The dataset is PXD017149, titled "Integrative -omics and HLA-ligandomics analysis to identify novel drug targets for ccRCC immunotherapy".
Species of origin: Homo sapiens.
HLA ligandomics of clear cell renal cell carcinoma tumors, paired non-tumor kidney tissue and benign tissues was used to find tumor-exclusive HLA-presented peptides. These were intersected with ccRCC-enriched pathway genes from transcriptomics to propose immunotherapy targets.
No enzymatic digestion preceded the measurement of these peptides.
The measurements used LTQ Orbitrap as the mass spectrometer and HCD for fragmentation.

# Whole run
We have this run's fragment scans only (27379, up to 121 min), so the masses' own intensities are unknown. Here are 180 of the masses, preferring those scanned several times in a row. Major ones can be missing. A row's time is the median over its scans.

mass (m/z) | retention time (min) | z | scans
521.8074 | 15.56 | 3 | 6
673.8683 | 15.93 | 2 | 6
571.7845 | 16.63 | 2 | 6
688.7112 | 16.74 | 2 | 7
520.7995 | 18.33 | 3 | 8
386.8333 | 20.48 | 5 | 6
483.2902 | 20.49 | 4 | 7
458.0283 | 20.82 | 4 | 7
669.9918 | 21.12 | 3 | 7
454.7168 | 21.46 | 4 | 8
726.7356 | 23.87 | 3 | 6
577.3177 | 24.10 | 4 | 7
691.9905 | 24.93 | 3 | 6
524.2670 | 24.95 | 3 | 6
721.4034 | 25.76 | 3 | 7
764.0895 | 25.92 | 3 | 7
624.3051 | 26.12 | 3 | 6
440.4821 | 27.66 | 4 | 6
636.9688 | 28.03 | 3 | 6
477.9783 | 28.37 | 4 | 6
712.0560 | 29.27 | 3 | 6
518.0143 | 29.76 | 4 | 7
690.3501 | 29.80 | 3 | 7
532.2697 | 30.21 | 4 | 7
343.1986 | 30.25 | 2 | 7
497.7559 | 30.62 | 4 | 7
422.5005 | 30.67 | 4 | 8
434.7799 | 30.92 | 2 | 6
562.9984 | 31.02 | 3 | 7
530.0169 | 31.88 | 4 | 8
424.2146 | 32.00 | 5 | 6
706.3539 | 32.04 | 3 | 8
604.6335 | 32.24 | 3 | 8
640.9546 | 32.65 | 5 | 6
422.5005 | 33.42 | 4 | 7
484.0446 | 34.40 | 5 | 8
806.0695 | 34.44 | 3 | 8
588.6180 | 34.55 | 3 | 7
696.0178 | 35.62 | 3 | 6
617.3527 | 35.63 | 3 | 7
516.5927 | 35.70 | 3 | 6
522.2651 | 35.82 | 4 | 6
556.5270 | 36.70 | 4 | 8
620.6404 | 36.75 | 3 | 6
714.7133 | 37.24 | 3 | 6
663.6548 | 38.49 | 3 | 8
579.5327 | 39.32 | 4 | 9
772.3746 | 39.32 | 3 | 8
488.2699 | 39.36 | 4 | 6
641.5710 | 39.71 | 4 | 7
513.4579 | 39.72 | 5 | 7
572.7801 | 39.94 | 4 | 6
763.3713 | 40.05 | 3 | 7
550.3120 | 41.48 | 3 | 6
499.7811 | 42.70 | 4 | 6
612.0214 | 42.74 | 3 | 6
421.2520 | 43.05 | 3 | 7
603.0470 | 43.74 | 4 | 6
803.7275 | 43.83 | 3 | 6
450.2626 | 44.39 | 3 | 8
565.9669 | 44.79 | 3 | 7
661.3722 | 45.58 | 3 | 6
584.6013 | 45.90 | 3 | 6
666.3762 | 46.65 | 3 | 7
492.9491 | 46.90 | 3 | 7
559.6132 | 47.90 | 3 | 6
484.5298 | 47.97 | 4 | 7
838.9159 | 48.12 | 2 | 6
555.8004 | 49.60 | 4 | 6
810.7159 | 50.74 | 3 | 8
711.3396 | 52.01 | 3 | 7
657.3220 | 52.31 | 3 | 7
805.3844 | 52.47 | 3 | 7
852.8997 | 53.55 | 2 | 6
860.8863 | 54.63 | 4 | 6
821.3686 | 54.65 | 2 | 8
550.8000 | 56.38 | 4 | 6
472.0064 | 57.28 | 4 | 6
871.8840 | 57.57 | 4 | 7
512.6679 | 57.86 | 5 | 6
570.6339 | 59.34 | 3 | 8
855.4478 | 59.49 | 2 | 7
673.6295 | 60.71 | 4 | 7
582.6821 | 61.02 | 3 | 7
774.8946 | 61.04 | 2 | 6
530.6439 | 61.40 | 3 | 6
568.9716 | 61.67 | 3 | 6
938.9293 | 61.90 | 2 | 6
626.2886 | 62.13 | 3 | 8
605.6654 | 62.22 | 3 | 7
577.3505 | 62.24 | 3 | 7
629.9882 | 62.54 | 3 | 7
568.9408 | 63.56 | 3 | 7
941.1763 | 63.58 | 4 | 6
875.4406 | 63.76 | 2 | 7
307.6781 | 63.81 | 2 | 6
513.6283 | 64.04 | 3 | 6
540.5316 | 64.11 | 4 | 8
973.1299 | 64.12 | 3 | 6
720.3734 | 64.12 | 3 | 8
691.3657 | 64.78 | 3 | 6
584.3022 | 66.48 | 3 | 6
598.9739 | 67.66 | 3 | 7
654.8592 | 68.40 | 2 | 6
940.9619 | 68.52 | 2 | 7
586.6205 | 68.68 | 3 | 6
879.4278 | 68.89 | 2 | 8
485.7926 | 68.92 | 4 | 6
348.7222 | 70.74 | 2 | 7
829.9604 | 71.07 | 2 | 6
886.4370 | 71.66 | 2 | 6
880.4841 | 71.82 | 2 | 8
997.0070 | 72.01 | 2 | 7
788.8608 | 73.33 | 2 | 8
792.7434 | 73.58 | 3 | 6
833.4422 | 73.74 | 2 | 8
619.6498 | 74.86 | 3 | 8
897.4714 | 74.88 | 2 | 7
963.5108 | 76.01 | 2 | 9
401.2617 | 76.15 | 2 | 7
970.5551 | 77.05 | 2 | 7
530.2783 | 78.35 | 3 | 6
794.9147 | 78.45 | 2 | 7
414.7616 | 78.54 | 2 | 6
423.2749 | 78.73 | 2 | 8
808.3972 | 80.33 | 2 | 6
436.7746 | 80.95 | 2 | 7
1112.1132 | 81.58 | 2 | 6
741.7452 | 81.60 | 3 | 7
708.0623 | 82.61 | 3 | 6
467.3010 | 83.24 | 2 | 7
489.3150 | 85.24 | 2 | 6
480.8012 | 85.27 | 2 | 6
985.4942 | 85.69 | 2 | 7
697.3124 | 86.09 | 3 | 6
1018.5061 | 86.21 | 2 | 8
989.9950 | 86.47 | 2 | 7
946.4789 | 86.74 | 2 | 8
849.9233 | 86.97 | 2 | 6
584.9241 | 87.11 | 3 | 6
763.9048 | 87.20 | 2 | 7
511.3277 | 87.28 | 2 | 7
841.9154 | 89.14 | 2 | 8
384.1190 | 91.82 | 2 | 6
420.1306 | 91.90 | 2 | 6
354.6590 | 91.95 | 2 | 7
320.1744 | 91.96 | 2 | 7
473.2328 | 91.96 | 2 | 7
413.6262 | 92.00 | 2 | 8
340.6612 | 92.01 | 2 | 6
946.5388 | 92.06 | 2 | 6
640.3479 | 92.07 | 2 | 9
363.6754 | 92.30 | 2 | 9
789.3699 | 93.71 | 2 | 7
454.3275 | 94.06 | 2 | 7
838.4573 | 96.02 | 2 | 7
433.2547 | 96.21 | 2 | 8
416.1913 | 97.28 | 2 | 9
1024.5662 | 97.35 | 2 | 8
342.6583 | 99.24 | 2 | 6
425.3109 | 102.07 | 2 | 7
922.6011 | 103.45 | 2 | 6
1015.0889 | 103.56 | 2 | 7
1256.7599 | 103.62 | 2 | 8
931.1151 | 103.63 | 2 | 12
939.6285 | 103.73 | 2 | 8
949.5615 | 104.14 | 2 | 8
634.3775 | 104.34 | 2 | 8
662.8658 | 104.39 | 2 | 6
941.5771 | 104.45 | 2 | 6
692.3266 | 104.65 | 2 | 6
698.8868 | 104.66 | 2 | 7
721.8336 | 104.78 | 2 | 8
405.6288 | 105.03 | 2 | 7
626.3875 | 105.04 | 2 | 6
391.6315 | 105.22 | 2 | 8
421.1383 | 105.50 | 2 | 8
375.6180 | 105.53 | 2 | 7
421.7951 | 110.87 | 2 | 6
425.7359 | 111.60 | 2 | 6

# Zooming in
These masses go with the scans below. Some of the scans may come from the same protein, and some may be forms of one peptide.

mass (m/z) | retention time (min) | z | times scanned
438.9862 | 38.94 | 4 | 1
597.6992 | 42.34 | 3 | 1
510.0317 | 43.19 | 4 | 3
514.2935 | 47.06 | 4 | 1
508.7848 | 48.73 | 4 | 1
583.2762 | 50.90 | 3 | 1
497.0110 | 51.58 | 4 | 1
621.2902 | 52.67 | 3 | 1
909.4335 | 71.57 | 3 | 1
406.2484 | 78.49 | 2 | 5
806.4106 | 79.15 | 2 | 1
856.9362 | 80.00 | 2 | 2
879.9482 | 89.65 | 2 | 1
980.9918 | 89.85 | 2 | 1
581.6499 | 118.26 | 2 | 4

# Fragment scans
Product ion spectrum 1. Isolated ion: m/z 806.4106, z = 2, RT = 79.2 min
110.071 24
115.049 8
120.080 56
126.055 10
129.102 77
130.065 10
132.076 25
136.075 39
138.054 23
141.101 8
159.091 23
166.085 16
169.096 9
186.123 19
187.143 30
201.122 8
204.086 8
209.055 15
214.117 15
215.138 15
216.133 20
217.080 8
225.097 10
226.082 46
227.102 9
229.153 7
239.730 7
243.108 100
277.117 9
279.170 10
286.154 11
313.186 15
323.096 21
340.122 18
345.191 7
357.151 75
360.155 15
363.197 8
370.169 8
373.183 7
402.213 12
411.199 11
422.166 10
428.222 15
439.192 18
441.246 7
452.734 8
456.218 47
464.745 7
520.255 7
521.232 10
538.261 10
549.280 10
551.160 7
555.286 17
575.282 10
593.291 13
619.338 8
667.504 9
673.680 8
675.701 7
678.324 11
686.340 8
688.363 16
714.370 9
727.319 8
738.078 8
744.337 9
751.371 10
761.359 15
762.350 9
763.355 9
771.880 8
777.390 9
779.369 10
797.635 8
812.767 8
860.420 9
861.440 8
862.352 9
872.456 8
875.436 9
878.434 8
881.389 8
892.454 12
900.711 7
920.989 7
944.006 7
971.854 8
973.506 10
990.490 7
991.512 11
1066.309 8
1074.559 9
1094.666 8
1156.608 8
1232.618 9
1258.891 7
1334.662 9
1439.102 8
Best hit: NQNVVWSKFETIF
Probability: 99%
Source protein: Adenosine deaminase 2 (ADA2, Q9NZK5)
Peak annotations: 166.09 = y1 +F | 279.17 = y2 +I | 1156.61 = y9 | 243.11 = b2 +NQ | 357.15 = b3 +N | 456.22 = b4 +V | 555.29 = b5 +V | 619.34 = y10-H2O 2+ | 225.10 = b2-H2O | 226.08 = b2-NH3 | 340.12 = b3-NH3 | 439.19 = b4-NH3 | 538.26 = b5-NH3 | 428.22 = a4 | 313.19 = NVV internal | 373.18 = VWS internal | 402.21 = WSK internal | 441.25 = QNVV internal | 549.28 = WSKF internal | 120.08 = immonium F | 159.09 = immonium W

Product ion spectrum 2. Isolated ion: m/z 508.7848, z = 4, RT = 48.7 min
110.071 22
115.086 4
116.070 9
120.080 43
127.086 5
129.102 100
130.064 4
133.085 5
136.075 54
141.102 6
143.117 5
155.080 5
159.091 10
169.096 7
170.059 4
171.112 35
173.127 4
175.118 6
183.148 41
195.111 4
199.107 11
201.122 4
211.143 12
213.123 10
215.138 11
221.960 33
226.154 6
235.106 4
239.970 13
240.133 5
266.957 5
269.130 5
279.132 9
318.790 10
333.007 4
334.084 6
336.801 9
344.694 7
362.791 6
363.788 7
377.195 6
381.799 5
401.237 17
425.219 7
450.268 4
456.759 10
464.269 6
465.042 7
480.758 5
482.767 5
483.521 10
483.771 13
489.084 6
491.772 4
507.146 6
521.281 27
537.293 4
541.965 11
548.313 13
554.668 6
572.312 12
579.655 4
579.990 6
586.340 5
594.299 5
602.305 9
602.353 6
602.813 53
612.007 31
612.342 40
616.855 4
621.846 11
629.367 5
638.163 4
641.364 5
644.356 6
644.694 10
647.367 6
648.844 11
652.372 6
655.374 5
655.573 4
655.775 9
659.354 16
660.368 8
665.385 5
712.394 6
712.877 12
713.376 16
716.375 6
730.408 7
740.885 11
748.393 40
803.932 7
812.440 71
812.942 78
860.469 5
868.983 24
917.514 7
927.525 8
Best hit: TPPIKAQYVRLYPQVCR
Probability: 99%
Source protein: EGF-like repeat and discoidin I-like domain-containing protein 3 (EDIL3, O43854)
Peak annotations: 175.12 = y1 +R | 377.20 = y3 +VC | 602.31 = y5 +PQ | 648.84 = y10 2+ | 712.88 = y11 2+ +Q | 748.39 = y12 2+ +A | 812.44 = y13 2+ +K | 541.97 = y13 3+ | 868.98 = y14 2+ +I | 579.66 = y14 3+ | 917.51 = y15 2+ +P | 612.01 = y15 3+ | 644.36 = y16 3+ +P | 483.52 = y16 4+ | 199.11 = b2 +TP | 803.93 = y13-NH3 2+ | 860.47 = y14-NH3 2+ | 171.11 = a2 | 136.08 = immonium Y | 483.77 = y16 4+ 13C | 579.99 = y14 3+ 13C | 612.34 = y15 3+ 13C | 644.69 = y16 3+ 13C | 713.38 = y11 2+ 13C | 812.94 = y13 2+ 13C

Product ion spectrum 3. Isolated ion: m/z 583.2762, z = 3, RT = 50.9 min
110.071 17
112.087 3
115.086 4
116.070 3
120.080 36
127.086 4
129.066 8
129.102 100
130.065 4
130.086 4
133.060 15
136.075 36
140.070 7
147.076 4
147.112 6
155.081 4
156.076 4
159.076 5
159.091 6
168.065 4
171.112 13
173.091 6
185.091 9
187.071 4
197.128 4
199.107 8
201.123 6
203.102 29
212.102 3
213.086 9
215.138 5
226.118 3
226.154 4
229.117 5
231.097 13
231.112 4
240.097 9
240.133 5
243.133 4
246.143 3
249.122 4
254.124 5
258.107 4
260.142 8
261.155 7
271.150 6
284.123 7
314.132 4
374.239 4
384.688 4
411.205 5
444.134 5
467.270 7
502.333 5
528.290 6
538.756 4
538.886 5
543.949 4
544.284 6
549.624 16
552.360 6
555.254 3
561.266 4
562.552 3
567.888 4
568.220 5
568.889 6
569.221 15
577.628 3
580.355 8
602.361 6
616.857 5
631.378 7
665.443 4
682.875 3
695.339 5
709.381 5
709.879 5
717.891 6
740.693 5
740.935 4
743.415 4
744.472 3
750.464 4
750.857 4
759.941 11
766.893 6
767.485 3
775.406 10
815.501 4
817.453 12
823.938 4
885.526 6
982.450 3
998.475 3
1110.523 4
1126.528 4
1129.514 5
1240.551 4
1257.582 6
Best hit: TEQFTAMRDLYMKN
Probability: 55%
Source protein: Ras-related protein Rap-1A (RAP1A, P62834) (or a close relative), if the peptide is right
Peak annotations: 133.06 = y1 +N | 261.16 = y2 +K | 555.25 = y4 +YM | 695.34 = y11 2+ | 231.10 = b2 +TE | 750.86 = y12-NH3 2+ | 213.09 = b2-H2O | 203.10 = a2 | 112.09 = immonium R-NH3 | 120.08 = immonium F | 136.08 = immonium Y
Looks chimeric with: TPDAMKAAM[Oxidation]ALEKKLN [z=3] - 199.11 = b2 | 246.14 = y2 | 314.13 = b3 | 374.24 = y3 | 502.33 = y4 | 631.38 = y5 | 815.50 = y7

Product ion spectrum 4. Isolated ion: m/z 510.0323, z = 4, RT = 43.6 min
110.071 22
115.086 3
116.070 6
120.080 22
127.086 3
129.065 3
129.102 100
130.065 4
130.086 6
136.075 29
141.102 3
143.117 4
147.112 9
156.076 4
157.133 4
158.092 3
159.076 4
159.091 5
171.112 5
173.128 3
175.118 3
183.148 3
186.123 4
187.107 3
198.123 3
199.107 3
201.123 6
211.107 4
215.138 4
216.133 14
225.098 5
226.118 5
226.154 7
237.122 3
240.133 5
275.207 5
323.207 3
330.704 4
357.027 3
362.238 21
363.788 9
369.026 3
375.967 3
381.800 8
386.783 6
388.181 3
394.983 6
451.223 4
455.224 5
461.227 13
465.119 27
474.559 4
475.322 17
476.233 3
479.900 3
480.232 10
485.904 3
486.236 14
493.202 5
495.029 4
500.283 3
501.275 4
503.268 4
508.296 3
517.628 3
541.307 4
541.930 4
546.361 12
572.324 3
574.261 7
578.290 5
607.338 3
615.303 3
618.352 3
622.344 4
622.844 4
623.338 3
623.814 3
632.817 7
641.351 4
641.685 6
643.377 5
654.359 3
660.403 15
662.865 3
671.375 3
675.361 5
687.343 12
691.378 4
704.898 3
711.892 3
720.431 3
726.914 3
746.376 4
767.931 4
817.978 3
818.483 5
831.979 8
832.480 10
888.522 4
Best hit: DGSKWIKQYTGINAISKK
Probability: 99%
Source protein: Actin-related protein 3 (ACTR3, P61158)
Peak annotations: 147.11 = y1 +K | 275.21 = y2 +K | 362.24 = y3 +S | 475.32 = y4 +I | 546.36 = y5 +A | 660.40 = y6 +N | 330.70 = y6 2+ | 388.18 = b4 | 574.26 = b5 +W | 687.34 = b6 +I | 632.82 = b11 2+ | 746.38 = b13 2+ +IN | 129.10 = y1-H2O | 130.09 = y1-NH3 | 643.38 = y6-NH3 | 623.81 = b11-H2O 2+ | 136.08 = immonium Y | 159.09 = immonium W

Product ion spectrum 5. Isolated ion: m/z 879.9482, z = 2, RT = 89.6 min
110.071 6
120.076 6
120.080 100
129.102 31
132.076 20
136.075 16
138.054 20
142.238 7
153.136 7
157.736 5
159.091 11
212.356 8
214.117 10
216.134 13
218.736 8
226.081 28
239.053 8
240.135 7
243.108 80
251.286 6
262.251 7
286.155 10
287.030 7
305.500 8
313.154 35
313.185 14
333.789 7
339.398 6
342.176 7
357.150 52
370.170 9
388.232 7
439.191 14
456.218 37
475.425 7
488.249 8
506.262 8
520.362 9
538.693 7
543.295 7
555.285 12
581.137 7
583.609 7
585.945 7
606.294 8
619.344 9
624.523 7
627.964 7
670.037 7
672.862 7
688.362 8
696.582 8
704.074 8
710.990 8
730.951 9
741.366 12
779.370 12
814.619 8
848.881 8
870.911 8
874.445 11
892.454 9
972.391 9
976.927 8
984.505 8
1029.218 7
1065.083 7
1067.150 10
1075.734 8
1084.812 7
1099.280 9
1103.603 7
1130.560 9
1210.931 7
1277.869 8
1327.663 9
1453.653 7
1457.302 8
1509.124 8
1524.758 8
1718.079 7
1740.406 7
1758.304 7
Compared with scan 1, the neutral mass is about 147.08 Da heavier. Shared peaks include that scan's b2, b3, b4 and b5. Moved by the same mass: scan 1's y1 to 313.15 (y2 here).
Best hit: NQNVVWSKFETIFF
Probability: 90%
Source protein: Adenosine deaminase 2 (ADA2, Q9NZK5)
Peak annotations: 313.15 = y2 +FF | 243.11 = b2 +NQ | 357.15 = b3 +N | 456.22 = b4 +V | 555.29 = b5 +V | 741.37 = b6 +W | 226.08 = b2-NH3 | 439.19 = b4-NH3 | 313.19 = NVV internal | 342.18 = QNV internal | 506.26 = KFET internal | 120.08 = immonium F | 159.09 = immonium W

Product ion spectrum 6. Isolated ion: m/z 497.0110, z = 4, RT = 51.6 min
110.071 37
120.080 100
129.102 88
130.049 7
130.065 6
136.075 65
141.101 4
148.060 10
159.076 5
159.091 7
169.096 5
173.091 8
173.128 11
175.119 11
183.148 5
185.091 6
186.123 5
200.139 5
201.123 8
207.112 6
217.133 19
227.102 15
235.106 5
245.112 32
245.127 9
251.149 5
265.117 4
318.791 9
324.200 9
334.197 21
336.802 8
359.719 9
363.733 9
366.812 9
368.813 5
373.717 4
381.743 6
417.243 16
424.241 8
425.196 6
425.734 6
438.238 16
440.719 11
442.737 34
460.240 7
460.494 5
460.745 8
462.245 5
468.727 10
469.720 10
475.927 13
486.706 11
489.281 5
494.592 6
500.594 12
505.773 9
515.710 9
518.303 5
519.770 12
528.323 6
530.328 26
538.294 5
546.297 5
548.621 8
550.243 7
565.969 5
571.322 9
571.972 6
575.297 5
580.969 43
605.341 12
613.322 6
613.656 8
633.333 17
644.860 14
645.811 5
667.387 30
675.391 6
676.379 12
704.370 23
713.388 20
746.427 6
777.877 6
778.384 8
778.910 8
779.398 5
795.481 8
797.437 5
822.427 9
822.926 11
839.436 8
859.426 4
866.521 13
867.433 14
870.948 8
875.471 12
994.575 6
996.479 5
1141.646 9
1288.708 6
Best hit: FPPSMHFFQAKHLIER
Probability: 99%
Source protein: Adenosine deaminase 2 (ADA2, Q9NZK5)
Peak annotations: 175.12 = y1 +R | 417.24 = y3 +IE | 530.33 = y4 +L | 667.39 = y5 +H | 334.20 = y5 2+ | 795.48 = y6 +K | 866.52 = y7 +A | 994.58 = y8 +Q | 1141.65 = y9 +F | 571.32 = y9 2+ | 1288.71 = y10 +F | 644.86 = y10 2+ | 713.39 = y11 2+ +H | 475.93 = y11 3+ | 778.91 = y12 2+ +M | 822.43 = y13 2+ +S | 548.62 = y13 3+ | 870.95 = y14 2+ +P | 580.97 = y14 3+ | 613.32 = y15 3+ +P | 460.24 = y15 4+ | 245.13 = b2 +FP | 489.28 = y8-NH3 2+ | 217.13 = a2 | 550.24 = PPSMH internal | 110.07 = immonium H | 120.08 = immonium F | 460.49 = y15 4+ 13C | 460.75 = y15 4+ 13C2 | 613.66 = y15 3+ 13C | 822.93 = y13 2+ 13C

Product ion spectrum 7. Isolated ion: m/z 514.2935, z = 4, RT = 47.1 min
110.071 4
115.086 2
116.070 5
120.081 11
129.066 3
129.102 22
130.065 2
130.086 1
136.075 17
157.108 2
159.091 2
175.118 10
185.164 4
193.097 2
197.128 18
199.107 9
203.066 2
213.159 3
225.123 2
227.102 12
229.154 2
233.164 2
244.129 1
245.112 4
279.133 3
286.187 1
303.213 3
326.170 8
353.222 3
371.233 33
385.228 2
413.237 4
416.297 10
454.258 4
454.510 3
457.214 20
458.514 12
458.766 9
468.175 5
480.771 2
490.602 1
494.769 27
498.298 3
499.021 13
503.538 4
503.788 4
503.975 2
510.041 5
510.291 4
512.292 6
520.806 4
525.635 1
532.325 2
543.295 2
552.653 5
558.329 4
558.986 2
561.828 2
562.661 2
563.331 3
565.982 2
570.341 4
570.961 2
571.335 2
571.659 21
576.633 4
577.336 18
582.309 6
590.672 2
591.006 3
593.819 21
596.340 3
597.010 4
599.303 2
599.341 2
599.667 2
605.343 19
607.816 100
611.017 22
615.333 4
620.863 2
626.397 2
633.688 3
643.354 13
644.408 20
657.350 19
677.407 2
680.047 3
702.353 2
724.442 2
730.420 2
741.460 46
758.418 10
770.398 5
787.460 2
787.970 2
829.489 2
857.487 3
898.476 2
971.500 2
Best hit: RGQDVRLYPEVPEVLKR
Probability: 99%
Source protein: Magnesium-dependent phosphatase 1 (MDP1, Q86V88)
Peak annotations: 175.12 = y1 +R | 303.21 = y2 +K | 416.30 = y3 +L | 644.41 = y5 +EV | 741.46 = y6 +P | 371.23 = y6 2+ | 571.66 = y14 3+ | 457.21 = b4 | 413.24 = b7 2+ +VRL | 494.77 = b8 2+ +Y | 543.30 = b9 2+ +P | 607.82 = b10 2+ +E | 657.35 = b11 2+ +V | 770.40 = b13 2+ +PE | 157.11 = y1-H2O | 286.19 = y2-NH3 | 626.40 = y5-H2O | 971.50 = b8-NH3 | 599.30 = b10-NH3 2+ | 185.16 = VL-CO internal | 197.13 = VP internal | 199.11 = PE-CO internal | 213.16 = VL internal | 227.10 = PE internal | 326.17 = PEV internal | 532.33 = VRLY internal | 136.08 = immonium Y

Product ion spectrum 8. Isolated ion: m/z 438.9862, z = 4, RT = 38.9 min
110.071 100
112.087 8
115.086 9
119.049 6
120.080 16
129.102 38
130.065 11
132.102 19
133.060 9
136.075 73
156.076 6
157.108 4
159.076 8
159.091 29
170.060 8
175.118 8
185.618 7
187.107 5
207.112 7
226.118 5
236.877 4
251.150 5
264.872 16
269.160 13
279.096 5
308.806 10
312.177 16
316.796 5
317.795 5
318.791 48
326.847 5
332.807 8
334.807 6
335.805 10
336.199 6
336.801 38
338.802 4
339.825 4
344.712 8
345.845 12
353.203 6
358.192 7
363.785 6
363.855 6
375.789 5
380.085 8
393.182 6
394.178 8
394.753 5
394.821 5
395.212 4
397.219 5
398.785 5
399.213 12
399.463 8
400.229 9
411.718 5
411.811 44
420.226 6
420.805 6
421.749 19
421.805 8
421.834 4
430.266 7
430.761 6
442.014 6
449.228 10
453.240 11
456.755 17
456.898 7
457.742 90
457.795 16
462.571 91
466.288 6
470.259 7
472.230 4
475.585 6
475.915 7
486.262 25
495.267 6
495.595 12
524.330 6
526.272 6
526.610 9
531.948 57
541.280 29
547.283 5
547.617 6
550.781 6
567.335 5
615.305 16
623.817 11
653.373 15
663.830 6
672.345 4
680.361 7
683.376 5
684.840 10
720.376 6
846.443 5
Best hit: RGRLTSQDWERVHL
Probability: 99%
Source protein: Alpha-1,3/1,6-mannosyltransferase ALG2 (ALG2, Q9H553)
Peak annotations: 132.10 = y1 +L | 269.16 = y2 +H | 524.33 = y4 +RV | 653.37 = y5 +E | 420.23 = y6 2+ +W | 185.62 = b3 2+ +RGR | 336.20 = b6 2+ +LTS | 400.23 = b7 2+ +Q | 457.74 = b8 2+ +D | 550.78 = b9 2+ +W | 615.31 = b10 2+ +E | 462.57 = b11 3+ +R | 495.60 = b12 3+ +V | 541.28 = b13 3+ +H | 251.15 = y2-H2O | 411.72 = y6-NH3 2+ | 353.20 = b3-NH3 | 466.29 = b4-NH3 | 567.34 = b5-NH3 | 449.23 = b8-NH3 2+ | 684.84 = b11-NH3 2+ | 472.23 = WER internal | 110.07 = immonium H | 112.09 = immonium R-NH3 | 159.09 = immonium W

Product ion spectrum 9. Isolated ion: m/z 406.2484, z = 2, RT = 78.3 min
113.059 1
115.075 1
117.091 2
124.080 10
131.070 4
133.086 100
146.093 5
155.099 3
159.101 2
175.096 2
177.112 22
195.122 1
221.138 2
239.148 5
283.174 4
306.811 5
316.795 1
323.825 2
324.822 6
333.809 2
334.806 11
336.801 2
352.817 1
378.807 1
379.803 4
Best hit: unknown

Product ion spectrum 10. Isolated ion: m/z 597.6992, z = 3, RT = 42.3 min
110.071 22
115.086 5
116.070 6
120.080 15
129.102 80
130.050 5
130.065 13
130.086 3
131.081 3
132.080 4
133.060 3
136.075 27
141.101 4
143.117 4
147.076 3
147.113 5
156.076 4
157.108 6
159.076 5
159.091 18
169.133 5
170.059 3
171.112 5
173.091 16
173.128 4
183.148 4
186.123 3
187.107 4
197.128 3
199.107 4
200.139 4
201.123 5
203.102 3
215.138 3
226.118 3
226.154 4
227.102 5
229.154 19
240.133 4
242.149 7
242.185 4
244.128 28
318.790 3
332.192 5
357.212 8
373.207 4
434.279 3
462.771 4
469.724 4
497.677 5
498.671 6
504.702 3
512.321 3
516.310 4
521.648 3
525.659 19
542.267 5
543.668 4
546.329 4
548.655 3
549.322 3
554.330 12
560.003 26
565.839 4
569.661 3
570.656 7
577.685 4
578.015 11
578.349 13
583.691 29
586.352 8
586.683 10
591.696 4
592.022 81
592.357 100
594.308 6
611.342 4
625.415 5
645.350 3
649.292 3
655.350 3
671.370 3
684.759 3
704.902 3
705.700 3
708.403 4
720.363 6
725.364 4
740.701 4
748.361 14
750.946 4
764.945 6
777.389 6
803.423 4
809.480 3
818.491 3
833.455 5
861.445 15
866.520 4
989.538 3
Best hit: RQQEILRRAARALPI
Probability: 50%
Source protein: Palmitoyltransferase ZDHHC20 (ZDHHC20, Q5W0Z9), if the peptide is right
Peak annotations: 229.15 = y2 +PI | 434.28 = y8 2+ | 625.42 = y11 2+ +ILR | 542.27 = b4 | 655.35 = b5 +I | 462.77 = b7 2+ +LR | 809.48 = y14-NH3 2+ | 591.70 = parent-H2O 3+ | 592.02 = parent-NH3 3+ | 592.36 = parent-NH3 3+ 13C

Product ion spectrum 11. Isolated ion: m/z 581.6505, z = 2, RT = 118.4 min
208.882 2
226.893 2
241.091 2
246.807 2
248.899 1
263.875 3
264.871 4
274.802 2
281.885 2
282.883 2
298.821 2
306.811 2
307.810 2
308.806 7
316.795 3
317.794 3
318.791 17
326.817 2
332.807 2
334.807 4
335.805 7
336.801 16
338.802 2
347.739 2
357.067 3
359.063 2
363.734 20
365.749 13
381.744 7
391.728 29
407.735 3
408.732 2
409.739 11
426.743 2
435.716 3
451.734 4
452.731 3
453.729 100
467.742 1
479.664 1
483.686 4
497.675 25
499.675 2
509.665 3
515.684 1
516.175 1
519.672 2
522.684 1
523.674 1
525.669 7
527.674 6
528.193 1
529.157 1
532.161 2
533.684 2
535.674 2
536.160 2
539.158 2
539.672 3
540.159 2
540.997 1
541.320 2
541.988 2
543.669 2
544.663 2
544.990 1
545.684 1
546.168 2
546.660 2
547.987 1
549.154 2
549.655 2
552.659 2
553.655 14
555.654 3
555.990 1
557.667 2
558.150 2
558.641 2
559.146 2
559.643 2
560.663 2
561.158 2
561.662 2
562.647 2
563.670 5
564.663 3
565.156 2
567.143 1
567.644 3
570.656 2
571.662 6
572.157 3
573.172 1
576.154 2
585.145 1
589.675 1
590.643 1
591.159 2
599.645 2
Best hit: none found

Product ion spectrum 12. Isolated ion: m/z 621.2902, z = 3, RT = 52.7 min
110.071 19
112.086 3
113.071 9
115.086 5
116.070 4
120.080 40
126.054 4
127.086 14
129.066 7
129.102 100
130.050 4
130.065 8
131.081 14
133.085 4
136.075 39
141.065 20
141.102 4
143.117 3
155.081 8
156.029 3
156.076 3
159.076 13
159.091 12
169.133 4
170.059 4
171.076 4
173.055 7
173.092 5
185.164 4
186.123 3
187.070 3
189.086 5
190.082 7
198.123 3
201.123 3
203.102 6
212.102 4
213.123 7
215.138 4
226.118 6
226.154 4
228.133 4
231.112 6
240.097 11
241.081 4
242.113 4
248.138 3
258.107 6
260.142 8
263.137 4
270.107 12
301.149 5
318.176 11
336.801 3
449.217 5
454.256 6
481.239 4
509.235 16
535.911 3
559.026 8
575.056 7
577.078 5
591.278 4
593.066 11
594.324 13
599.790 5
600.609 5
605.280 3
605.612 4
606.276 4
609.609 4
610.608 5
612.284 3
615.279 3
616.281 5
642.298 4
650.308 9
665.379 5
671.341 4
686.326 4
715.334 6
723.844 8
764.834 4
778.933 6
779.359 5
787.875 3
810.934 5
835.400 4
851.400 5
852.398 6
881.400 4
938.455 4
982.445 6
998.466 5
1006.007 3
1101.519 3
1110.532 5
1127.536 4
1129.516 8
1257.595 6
Best hit: GTEQFTAMRDLYMKNG
Probability: 99%
Source protein: Ras-related protein Rap-1A (RAP1A, P62834) (or a close relative)
Peak annotations: 190.08 = y2 +NG | 318.18 = y3 +K | 449.22 = y4 +M | 612.28 = y5 +Y | 1127.54 = y9 | 599.79 = y10 2+ +A | 650.31 = y11 2+ +T | 723.84 = y12 2+ +F | 787.88 = y13 2+ +Q | 852.40 = y14 2+ +E | 159.08 = b2 +GT | 173.06 = y2-NH3 | 301.15 = y3-NH3 | 591.28 = y10-NH3 2+ | 715.33 = y12-NH3 2+ | 779.36 = y13-NH3 2+ | 141.07 = b2-H2O | 270.11 = b3-H2O | 131.08 = a2 | 615.28 = parent-H2O 3+ | 112.09 = immonium R-NH3 | 120.08 = immonium F | 136.08 = immonium Y

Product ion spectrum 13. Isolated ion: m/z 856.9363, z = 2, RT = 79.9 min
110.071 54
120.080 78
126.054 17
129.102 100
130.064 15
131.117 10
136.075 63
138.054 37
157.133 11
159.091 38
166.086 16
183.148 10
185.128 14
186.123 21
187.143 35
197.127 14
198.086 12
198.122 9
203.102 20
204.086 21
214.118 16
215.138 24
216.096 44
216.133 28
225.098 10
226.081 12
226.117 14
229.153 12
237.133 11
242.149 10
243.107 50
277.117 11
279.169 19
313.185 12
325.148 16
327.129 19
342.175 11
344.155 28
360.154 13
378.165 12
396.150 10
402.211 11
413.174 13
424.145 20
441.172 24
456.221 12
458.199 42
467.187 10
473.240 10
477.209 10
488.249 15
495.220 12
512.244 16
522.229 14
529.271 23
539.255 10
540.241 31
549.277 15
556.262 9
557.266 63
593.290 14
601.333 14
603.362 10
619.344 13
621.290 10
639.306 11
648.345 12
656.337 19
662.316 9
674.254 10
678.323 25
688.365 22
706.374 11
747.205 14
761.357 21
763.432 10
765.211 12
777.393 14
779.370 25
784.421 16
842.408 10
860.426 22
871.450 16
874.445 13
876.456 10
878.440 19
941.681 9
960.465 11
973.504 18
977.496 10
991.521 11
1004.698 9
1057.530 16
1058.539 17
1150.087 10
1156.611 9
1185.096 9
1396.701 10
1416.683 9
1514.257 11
Compared with scan 1, the neutral mass is about 101.05 Da heavier. Recurring here: that scan's y1, y2 and y9. Shifted by that mass: scan 1's b2 to 344.16 (b3 here), b3 to 458.20 (b4 here), b4 to 557.27 (b5 here), b5 to 656.34 (b6 here).
Best hit: TNQNVVWSKFETIF
Probability: 99%
Source protein: Adenosine deaminase 2 (ADA2, Q9NZK5)
Peak annotations: 166.09 = y1 +F | 279.17 = y2 +I | 784.42 = y6 | 871.45 = y7 +S | 1156.61 = y9 +VW | 216.10 = b2 +TN | 344.16 = b3 +Q | 458.20 = b4 +N | 557.27 = b5 +V | 656.34 = b6 +V | 842.41 = b7 +W | 1057.53 = b9 +SK | 529.27 = b9 2+ | 198.09 = b2-H2O | 327.13 = b3-NH3 | 441.17 = b4-NH3 | 539.26 = b5-H2O | 540.24 = b5-NH3 | 639.31 = b6-NH3 | 1416.68 = b12-H2O | 313.19 = NVV internal | 342.18 = QNV internal | 360.15 = FET-H2O internal | 378.17 = FET internal | 402.21 = WSK internal | 456.22 = NQNV internal | 549.28 = WSKF internal | 120.08 = immonium F | 159.09 = immonium W | 1058.54 = b9 13C

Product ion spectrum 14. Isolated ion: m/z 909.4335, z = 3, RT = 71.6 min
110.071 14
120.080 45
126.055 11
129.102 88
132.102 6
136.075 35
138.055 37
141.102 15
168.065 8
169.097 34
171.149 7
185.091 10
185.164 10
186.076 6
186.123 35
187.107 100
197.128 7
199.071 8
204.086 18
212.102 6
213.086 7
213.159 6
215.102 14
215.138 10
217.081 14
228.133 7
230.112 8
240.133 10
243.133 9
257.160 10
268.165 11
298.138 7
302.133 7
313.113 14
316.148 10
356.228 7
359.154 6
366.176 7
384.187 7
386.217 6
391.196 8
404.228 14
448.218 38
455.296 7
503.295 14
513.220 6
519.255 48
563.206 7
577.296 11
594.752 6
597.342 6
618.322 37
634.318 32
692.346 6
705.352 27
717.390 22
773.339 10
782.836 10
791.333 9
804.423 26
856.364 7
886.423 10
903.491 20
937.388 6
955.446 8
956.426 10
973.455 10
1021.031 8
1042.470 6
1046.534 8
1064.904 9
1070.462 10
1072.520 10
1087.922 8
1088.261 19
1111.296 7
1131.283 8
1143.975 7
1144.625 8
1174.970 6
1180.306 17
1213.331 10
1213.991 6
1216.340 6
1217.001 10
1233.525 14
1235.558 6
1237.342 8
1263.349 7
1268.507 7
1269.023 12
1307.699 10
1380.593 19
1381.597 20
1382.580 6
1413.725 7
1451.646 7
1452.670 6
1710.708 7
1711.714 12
Best hit: no peptide assigned

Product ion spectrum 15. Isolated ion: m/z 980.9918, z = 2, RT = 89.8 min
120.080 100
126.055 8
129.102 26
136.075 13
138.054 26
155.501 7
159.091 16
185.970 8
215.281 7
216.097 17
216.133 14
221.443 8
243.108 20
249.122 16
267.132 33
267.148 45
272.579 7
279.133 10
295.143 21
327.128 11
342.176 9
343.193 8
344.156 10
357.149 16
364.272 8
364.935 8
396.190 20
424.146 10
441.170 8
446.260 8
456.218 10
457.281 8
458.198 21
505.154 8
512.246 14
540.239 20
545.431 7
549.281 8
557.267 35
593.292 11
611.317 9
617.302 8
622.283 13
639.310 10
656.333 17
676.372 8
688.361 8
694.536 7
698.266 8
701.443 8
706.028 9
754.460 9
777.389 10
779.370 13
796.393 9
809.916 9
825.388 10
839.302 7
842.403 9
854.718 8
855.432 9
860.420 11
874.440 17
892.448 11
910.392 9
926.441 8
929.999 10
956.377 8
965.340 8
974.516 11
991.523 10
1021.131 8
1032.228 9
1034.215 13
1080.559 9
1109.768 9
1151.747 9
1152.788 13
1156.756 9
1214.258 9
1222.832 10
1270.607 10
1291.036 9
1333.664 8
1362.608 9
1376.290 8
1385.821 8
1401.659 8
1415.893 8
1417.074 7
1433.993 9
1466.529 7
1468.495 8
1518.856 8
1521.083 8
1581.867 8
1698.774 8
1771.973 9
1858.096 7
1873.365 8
Against scan 13, this peptide measures about 248.11 Da heavier. The peaks in common include that scan's b2, b3, b4, b5, b6 and b7.
Best hit: TNQNVVWSKFETIFFT
Probability: 99%
Source protein: Adenosine deaminase 2 (ADA2, Q9NZK5)
Peak annotations: 267.13 = y2 +FT | 216.10 = b2 +TN | 344.16 = b3 +Q | 458.20 = b4 +N | 557.27 = b5 +V | 656.33 = b6 +V | 842.40 = b7 +W | 1333.66 = b11 | 249.12 = y2-H2O | 396.19 = y3-H2O | 327.13 = b3-NH3 | 441.17 = b4-NH3 | 540.24 = b5-NH3 | 639.31 = b6-NH3 | 825.39 = b7-NH3 | 342.18 = QNV internal | 357.15 = NQN internal | 456.22 = NQNV internal | 549.28 = WSKF internal | 120.08 = immonium F | 159.09 = immonium W

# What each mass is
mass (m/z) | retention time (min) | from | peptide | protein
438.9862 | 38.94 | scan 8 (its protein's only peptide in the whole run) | RGRLTSQDWERVHL | ALG2 (rests on one peptide)
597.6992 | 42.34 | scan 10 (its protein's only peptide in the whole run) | RQQEILRRAARALPI (uncertain) | ZDHHC20, if the peptide is right (rests on one peptide)
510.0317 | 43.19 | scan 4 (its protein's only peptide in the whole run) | DGSKWIKQYTGINAISKK | ACTR3 (rests on one peptide)
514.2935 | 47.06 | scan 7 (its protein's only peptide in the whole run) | RGQDVRLYPEVPEVLKR | MDP1 (rests on one peptide)
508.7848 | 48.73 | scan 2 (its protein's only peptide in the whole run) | TPPIKAQYVRLYPQVCR | EDIL3 (rests on one peptide)
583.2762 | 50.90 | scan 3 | TEQFTAMRDLYMKN (uncertain) | RAP1A (or a close relative), if the peptide is right
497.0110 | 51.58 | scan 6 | FPPSMHFFQAKHLIER | ADA2
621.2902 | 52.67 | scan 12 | GTEQFTAMRDLYMKNG | RAP1A (or a close relative)
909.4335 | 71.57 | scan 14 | no label | -
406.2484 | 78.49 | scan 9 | probably an ethoxylated polymer, one of a series 44.026 Da apart in neutral mass | -
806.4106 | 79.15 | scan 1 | NQNVVWSKFETIF | ADA2
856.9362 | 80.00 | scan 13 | TNQNVVWSKFETIF | ADA2
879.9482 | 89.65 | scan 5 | NQNVVWSKFETIFF | ADA2
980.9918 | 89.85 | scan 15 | TNQNVVWSKFETIFFT | ADA2
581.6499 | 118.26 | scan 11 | no label | -

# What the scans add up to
- Scans 1, 5, 6, 13 and 15: 5 peptides of Adenosine deaminase 2 (ADA2, Q9NZK5). These scans cover residues 80-95 and 198-213 of its 511 residues.